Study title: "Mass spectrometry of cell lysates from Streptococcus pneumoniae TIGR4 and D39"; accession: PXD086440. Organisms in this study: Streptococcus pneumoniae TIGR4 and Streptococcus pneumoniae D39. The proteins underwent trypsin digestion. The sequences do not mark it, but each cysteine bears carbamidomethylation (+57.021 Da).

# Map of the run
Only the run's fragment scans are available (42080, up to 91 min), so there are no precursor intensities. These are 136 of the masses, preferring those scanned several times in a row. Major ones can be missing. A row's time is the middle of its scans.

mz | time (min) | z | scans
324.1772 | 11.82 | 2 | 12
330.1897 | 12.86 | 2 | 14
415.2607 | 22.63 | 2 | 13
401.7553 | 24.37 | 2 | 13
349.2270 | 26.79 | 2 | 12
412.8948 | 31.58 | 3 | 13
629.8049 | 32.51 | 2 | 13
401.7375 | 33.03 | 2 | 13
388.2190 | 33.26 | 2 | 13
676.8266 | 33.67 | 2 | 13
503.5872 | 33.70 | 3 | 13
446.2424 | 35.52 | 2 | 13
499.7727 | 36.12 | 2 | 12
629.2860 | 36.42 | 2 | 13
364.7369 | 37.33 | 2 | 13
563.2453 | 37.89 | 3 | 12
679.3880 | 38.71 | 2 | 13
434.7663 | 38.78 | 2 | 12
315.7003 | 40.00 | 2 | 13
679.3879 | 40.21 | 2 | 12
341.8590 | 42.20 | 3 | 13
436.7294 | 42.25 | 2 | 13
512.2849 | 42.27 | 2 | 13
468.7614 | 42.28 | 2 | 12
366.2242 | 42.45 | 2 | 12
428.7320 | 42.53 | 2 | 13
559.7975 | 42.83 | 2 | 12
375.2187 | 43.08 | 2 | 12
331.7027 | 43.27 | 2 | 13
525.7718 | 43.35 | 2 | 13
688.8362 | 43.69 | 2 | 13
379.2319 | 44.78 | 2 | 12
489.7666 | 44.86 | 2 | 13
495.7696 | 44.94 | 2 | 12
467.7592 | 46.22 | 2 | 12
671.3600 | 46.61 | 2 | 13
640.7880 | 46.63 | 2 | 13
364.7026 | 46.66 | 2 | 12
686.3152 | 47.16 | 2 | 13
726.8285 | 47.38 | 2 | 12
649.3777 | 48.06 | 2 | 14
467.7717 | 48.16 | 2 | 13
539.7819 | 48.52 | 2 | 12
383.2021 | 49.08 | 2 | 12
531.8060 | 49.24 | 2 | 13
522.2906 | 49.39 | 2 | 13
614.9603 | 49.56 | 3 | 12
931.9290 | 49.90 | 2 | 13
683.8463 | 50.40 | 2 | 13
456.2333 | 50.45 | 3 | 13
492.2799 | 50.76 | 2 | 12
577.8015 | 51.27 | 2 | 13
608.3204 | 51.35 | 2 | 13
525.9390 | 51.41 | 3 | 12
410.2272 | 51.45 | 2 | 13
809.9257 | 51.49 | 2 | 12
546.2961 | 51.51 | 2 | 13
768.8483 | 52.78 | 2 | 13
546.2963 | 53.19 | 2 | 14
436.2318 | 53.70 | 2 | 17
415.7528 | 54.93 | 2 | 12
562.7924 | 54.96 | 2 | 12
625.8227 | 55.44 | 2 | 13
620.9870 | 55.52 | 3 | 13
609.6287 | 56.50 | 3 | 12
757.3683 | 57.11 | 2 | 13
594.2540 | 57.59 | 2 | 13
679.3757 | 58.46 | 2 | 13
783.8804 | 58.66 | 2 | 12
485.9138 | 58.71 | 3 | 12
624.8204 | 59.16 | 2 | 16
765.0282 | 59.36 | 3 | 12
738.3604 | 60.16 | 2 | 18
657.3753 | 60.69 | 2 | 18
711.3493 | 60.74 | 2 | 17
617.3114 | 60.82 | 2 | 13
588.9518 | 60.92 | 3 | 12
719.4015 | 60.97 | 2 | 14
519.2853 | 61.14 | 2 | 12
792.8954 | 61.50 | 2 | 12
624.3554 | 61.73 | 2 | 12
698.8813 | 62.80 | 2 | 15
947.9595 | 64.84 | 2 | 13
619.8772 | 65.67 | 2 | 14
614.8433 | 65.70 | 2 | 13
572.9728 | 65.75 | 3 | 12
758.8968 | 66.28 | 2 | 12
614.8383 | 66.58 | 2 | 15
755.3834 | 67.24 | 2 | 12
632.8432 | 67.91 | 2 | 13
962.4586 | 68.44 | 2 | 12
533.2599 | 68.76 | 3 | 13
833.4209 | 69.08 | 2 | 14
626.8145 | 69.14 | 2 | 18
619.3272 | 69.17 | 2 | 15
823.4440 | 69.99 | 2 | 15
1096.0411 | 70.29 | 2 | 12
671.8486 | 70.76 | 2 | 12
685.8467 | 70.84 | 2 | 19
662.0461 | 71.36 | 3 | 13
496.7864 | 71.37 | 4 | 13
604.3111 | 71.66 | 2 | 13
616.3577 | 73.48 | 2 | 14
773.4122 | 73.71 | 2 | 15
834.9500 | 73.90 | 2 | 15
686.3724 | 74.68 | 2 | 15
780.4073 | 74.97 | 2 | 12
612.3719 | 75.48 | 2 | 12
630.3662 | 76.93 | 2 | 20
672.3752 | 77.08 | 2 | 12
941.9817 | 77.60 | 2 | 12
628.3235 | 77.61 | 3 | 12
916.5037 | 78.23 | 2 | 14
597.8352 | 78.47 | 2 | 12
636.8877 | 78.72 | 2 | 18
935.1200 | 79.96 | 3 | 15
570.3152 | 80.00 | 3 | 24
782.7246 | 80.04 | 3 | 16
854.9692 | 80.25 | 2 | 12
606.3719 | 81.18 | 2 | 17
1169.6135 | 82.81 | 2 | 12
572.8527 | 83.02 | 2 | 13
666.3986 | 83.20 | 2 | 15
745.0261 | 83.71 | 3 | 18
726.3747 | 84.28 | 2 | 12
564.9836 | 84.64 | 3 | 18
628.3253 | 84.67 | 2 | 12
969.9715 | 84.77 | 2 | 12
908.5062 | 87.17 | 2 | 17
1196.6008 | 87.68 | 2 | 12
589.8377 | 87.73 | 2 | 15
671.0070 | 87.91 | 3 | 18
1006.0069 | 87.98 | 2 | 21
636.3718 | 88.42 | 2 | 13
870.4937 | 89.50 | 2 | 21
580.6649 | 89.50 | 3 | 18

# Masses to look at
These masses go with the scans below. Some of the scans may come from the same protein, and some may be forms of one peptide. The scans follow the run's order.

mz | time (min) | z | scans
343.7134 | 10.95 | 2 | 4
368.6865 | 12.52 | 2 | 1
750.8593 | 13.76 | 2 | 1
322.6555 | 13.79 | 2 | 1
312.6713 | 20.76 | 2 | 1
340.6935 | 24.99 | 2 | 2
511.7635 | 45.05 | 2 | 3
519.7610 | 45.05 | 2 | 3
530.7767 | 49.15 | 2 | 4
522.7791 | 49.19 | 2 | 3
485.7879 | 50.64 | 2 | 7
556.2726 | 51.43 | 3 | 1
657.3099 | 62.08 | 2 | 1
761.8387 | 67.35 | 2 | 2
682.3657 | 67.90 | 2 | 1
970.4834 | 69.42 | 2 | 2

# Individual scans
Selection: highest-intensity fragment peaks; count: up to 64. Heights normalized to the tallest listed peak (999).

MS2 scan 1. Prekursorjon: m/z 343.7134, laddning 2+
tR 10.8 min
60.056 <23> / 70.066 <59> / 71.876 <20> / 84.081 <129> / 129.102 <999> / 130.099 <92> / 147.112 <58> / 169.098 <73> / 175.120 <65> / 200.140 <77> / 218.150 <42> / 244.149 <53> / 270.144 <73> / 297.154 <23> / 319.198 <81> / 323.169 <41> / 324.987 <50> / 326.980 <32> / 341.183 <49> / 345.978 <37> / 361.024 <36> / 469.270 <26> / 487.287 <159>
Fragment ions: 147.112 [y1], 218.150 [y2], 319.198 [y3], 487.287 [y5], 244.149 [y5 2+], 200.140 [b2], 469.270 [b5], 129.102 [y1-H2O], 270.144 [PAT internal], 341.183 [PATA internal], 70.066 [imm. P], 84.081 [imm. K-NH3]
Plausible peptides:
1. AKPATAK (confidence 95%)

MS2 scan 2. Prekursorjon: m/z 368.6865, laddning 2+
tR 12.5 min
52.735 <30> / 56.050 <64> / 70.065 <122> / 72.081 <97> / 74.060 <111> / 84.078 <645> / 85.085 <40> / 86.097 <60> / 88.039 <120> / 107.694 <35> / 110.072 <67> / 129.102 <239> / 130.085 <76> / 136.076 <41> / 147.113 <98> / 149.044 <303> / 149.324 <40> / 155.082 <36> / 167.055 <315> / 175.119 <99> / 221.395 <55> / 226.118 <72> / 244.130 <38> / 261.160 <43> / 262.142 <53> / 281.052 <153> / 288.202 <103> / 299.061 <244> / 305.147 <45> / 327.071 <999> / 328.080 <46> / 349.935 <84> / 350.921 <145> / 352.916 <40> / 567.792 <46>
Fragment ions: nothing assigned
Plausible peptides: not identified

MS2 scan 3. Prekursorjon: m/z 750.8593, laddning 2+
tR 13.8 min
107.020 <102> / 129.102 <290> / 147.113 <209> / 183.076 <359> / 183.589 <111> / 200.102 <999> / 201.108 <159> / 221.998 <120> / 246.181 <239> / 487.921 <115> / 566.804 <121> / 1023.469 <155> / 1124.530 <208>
Fragment ions: 147.113 [y1], 246.181 [y2], 200.102 [b2], 129.102 [y1-H2O], 1124.530 [y10-CH4SO], 183.076 [b2-NH3], 201.108 [b2 13C]
Plausible peptides:
1. AQITGQQM(ox)HEDVK (confidence 90%)

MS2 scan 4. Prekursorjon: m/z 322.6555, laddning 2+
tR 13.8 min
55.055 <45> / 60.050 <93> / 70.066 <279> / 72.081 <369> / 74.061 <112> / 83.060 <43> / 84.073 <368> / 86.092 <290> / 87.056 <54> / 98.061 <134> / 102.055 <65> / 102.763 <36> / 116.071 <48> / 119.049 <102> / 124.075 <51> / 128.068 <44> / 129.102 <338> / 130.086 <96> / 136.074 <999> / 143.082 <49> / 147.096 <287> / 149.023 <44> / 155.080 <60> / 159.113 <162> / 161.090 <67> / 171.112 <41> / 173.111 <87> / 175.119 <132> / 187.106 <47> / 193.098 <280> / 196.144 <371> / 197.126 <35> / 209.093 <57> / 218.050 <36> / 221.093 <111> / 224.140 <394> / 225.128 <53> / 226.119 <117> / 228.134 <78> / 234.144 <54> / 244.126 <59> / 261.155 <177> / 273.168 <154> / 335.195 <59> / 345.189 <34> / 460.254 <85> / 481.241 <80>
Fragment ions: nothing assigned
Plausible peptides: no confident match

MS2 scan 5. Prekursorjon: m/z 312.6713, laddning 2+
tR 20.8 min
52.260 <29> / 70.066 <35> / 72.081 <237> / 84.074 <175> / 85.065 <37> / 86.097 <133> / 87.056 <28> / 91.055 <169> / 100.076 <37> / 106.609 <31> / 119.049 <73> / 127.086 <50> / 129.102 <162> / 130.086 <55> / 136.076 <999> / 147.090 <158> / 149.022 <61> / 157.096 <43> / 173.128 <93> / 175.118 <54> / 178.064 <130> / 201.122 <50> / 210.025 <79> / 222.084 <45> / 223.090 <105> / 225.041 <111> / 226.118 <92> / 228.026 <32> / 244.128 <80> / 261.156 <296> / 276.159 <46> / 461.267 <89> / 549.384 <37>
Fragment ions: nothing assigned
Plausible peptides: none found

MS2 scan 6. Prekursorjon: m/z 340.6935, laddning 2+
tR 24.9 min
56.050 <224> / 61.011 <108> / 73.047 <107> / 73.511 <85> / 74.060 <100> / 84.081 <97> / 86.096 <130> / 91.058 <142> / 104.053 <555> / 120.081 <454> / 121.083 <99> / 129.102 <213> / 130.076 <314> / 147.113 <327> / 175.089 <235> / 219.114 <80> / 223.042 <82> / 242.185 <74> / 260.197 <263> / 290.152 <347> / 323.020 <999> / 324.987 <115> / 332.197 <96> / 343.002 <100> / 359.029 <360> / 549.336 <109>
Fragment ions: nothing assigned
Plausible peptides: unknown

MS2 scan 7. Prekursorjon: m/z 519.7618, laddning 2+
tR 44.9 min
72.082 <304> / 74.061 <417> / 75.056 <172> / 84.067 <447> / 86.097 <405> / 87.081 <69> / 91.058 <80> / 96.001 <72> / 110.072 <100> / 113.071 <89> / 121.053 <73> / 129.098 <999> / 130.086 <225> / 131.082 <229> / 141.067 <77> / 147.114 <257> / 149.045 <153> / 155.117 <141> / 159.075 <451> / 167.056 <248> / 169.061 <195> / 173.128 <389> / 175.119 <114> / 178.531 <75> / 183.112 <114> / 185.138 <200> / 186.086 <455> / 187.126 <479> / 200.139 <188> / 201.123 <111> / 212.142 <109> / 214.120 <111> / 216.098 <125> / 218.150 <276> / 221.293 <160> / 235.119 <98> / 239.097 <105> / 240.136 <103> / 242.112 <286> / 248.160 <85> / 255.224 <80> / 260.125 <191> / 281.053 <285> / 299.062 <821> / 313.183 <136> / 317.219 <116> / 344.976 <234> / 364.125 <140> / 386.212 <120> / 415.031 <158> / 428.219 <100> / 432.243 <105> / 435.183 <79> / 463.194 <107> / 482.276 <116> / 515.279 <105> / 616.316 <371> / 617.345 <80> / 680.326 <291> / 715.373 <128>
Fragment ions: 147.114 [y1], 218.150 [y2], 317.219 [y3], 432.243 [y4], 680.326 [y6], 159.075 [b2], 260.125 [b3], 130.086 [y1-NH3], 200.139 [y2-H2O], 201.123 [y2-NH3], 515.279 [y5-CH4SO], 141.067 [b2-H2O], 242.112 [b3-H2O], 74.061 [a1], 131.082 [a2], 72.082 [imm. V]
Plausible peptides:
1. TGTVTM(ox)DVAK (confidence 99%)

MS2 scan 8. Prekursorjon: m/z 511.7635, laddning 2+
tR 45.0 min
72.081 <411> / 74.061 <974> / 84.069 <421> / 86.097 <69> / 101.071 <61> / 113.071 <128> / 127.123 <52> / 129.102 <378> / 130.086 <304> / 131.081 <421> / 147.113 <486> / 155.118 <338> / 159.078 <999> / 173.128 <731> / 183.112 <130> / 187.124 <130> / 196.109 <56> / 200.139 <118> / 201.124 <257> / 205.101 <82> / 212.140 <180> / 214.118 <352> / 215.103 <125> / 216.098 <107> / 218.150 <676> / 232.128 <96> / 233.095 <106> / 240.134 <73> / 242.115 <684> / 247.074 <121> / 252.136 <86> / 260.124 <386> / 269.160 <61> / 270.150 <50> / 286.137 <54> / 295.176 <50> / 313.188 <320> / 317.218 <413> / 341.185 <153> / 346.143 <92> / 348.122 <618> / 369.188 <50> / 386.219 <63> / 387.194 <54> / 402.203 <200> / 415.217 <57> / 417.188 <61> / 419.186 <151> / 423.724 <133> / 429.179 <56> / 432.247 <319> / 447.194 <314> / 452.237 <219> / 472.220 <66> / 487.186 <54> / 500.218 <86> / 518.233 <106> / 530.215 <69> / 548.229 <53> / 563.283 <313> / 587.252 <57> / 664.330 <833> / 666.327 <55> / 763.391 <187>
Compared with scan 7, this peptide measures about 16.00 Da lighter. Recurring here: scan 7's b2, b3, y1, y2, y3 and y4. Moved by the same mass: scan 7's y6 to 664.330.
Fragment ions: 147.113 [y1], 218.150 [y2], 317.218 [y3], 432.247 [y4], 563.283 [y5], 664.330 [y6], 763.391 [y7], 159.078 [b2], 260.124 [b3], 129.102 [y1-H2O], 130.086 [y1-NH3], 200.139 [y2-H2O], 201.124 [y2-NH3], 415.217 [y4-NH3], 423.724 [y8-H2O 2+], 452.237 [y9-H2O 2+], 242.115 [b3-H2O], 341.185 [b4-H2O], 74.061 [a1], 131.081 [a2], 232.128 [a3], 205.101 [TM-CO internal], 215.103 [DV internal], 233.095 [TM internal], 247.074 [MD internal], 346.143 [MDV internal], 348.122 [TMD internal], 447.194 [VTMD internal], 72.081 [imm. V]
Plausible peptides:
1. TGTVTMDVAK (confidence 99%)

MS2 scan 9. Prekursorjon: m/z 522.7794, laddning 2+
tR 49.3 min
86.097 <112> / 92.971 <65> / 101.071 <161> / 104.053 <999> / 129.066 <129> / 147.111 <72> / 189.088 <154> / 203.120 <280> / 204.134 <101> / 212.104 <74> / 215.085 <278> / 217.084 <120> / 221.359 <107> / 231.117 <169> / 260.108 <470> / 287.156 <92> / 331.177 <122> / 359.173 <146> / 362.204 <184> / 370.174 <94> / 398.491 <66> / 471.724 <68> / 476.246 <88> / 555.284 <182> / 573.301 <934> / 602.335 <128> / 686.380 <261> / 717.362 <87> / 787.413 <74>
Fragment ions: 147.111 [y1], 204.134 [y2], 362.204 [y4], 476.246 [y5], 573.301 [y6], 287.156 [y6 2+], 686.380 [y7], 129.066 [b2], 260.108 [b3], 359.173 [b4], 555.284 [y6-H2O], 101.071 [a2], 331.177 [a4], 203.120 [MV-CO internal], 212.104 [PN internal], 231.117 [MV internal], 370.174 [PNGT internal], 86.097 [imm. L/I], 104.053 [imm. M]
Plausible peptides:
1. GAMVLPNGTGK (confidence 99%)

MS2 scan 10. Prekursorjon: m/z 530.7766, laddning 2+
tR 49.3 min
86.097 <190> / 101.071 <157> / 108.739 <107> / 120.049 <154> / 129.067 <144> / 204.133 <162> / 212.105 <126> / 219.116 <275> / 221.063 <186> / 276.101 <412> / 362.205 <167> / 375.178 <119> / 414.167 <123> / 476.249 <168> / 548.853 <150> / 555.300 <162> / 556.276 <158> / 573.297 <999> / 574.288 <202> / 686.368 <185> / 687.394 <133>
Against scan 9, the neutral mass is about 15.99 Da heavier. The peaks in common include scan 9's b2, y2, y4, y5 and y6. Moved by the same mass: scan 9's b3 to 276.101.
Fragment ions: 204.133 [y2], 362.205 [y4], 476.249 [y5], 573.297 [y6], 129.067 [b2], 276.101 [b3], 555.300 [y6-H2O], 556.276 [y6-NH3], 212.105 [b3-CH4SO], 101.071 [a2], 86.097 [imm. L/I]
Plausible peptides:
1. GAM(ox)VLPNGTGK (confidence 99%)

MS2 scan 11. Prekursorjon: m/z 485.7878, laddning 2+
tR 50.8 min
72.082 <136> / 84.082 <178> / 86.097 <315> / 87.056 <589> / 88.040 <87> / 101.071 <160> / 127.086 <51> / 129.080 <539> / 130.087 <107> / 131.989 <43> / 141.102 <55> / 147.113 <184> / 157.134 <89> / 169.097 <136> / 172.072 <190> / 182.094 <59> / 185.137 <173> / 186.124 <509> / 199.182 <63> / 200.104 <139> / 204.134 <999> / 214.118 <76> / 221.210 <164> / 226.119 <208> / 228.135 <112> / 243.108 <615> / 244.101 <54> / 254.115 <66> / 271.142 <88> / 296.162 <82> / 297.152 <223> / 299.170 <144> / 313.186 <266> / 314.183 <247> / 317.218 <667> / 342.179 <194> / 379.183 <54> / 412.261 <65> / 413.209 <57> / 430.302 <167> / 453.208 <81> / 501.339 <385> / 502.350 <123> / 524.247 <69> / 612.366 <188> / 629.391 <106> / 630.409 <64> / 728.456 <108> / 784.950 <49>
Fragment ions: 147.113 [y1], 204.134 [y2], 317.218 [y3], 430.302 [y4], 501.339 [y5], 629.391 [y6], 728.456 [y7], 243.108 [b3], 342.179 [b4], 130.087 [y1-NH3], 186.124 [y2-H2O], 612.366 [y6-NH3], 453.208 [b5-NH3], 524.247 [b6-NH3], 101.071 [a2], 314.183 [a4], 172.072 [GN internal], 200.104 [QA internal], 214.118 [NV internal], 228.135 [VQ internal], 271.142 [GNV internal], 299.170 [VQA internal], 313.186 [QAI internal], 72.082 [imm. V], 84.082 [imm. K-NH3], 86.097 [imm. L/I], 87.056 [imm. N]
Plausible peptides:
1. AGNVQAIIGK (confidence 99%)

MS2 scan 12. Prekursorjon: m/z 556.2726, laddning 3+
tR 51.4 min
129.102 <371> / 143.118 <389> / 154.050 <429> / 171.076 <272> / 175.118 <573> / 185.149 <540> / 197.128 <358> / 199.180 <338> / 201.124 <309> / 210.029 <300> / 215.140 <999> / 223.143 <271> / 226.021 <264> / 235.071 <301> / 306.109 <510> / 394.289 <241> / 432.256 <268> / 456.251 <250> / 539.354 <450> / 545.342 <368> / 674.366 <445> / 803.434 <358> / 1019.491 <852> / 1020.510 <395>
Fragment ions: nothing assigned
Plausible peptides: no confident match

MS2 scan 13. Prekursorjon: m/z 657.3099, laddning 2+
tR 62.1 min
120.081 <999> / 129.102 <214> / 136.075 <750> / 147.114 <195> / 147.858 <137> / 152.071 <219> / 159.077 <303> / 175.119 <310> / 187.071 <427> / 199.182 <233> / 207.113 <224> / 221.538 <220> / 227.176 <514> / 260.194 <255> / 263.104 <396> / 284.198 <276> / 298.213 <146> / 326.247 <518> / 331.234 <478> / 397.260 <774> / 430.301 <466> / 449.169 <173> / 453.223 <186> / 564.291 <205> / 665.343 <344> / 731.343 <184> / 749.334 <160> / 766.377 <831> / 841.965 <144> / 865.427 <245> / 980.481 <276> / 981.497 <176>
Fragment ions: 175.119 [y1], 564.291 [y4], 665.343 [y5], 766.377 [y6], 980.481 [y8], 187.071 [b2], 449.169 [b4], 159.077 [a2], 120.081 [imm. F]
Plausible peptides:
1. DAFDVTTFNQR (confidence 99%)

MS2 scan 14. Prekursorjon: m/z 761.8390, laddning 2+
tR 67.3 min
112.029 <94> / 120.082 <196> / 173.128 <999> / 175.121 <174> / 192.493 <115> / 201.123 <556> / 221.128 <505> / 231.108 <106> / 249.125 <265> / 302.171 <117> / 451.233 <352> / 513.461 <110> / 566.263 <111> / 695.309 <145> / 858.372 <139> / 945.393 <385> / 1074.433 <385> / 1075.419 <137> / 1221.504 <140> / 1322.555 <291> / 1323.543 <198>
Fragment ions: 175.121 [y1], 451.233 [y3], 566.263 [y4], 695.309 [y5], 858.372 [y6], 945.393 [y7], 1074.433 [y8], 1221.504 [y9], 1322.555 [y10], 201.123 [b2], 302.171 [b3], 173.128 [a2], 221.128 [TF-CO internal], 249.125 [TF internal], 120.082 [imm. F]
Plausible peptides:
1. TVTFESYEDFER (confidence 99%)

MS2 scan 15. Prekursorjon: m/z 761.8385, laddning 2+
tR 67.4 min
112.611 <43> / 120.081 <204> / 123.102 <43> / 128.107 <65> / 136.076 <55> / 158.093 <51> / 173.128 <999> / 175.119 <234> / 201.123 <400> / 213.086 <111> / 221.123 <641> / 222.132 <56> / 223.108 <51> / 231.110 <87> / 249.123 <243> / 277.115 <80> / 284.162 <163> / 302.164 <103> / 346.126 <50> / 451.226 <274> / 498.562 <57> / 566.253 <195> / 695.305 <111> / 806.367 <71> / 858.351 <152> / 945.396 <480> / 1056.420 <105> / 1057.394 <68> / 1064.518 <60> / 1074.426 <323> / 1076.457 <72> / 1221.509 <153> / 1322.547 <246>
Same precursor as scan 14 and at about the same time. Shared peaks include that scan's y1, y3, y4, y5, y7, y8, y9 and y10.
Fragment ions: 175.119 [y1], 451.226 [y3], 566.253 [y4], 695.305 [y5], 858.351 [y6], 945.396 [y7], 1074.426 [y8], 1221.509 [y9], 1322.547 [y10], 201.123 [b2], 158.093 [y1-NH3], 1056.420 [y8-H2O], 1057.394 [y8-NH3], 284.162 [b3-H2O], 173.128 [a2], 231.110 [TF-H2O internal], 249.123 [TF internal], 120.081 [imm. F], 136.076 [imm. Y]
Plausible peptides:
1. TVTFESYEDFER (confidence 99%)

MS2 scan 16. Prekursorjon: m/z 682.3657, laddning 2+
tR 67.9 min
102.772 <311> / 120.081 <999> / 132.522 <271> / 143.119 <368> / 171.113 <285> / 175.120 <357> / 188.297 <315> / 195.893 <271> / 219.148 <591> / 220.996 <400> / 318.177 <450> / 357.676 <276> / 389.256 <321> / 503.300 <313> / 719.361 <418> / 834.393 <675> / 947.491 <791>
Fragment ions: 175.120 [y1], 389.256 [y3], 503.300 [y4], 719.361 [y6], 834.393 [y7], 947.491 [y8], 171.113 [b2], 318.177 [b3], 143.119 [a2], 120.081 [imm. F]
Plausible peptides:
1. AVFVLDTDNTIR (confidence 99%)

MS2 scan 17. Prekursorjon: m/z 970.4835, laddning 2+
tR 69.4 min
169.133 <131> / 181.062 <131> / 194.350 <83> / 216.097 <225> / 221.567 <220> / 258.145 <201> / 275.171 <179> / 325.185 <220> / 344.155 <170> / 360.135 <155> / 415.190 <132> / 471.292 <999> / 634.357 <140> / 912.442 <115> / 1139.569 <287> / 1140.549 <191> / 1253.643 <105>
Fragment ions: 275.171 [y2], 471.292 [y4], 634.357 [y5], 912.442 [y7], 1139.569 [y10], 216.097 [b2], 344.155 [b3], 415.190 [b4], 258.145 [y2-NH3], 325.185 [PVQ internal], 360.135 [QAC internal]
Plausible peptides:
1. SQQACLIGVADYYPVQK (confidence 60%)
2. SQQACIIGVADYYPVQK (confidence 35%)
The sequence fits with Ile and with Leu.

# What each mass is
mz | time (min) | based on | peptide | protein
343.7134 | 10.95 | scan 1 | AKPATAK | rplA
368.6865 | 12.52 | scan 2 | not assigned | -
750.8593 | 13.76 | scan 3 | AQITGQQM(ox)HEDVK | mraY
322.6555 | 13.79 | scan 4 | not assigned | -
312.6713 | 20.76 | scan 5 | not assigned | -
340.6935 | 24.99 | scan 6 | not assigned | -
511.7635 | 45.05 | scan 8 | TGTVTMDVAK | rplA
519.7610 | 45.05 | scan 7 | TGTVTM(ox)DVAK | rplA
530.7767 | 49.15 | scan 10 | GAM(ox)VLPNGTGK | rplA
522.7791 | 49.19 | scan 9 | GAMVLPNGTGK | rplA
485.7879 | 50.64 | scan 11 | AGNVQAIIGK | rplA
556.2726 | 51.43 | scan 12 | not assigned | -
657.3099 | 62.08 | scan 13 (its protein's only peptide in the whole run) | DAFDVTTFNQR | Transcriptional regulator (A0A0H2ZN07) (rests on one peptide)
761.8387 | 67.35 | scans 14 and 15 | TVTFESYEDFER | 30S ribosomal protein S16 (A0A0H2ZLS3)
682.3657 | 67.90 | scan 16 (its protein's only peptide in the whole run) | AVFVLDTDNTIR | tpx (rests on one peptide)
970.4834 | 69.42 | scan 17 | SQQACLIGVADYYPVQK (I or L uncertain) | 30S ribosomal protein S16 (A0A0H2ZLS3)

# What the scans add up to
- Scans 1, 7, 8, 9, 10 and 11: 4 peptides of Large ribosomal subunit protein uL1 (rplA, Q04LP6). These scans cover residues 61-71, 142-151, 168-177 and 199-205 of its 229 residues.
- Scans 14, 15 and 17: 2 peptides of 30S ribosomal protein S16 (SPD_1566, A0A0H2ZLS3). These scans cover residues 42-70 of its 100 residues.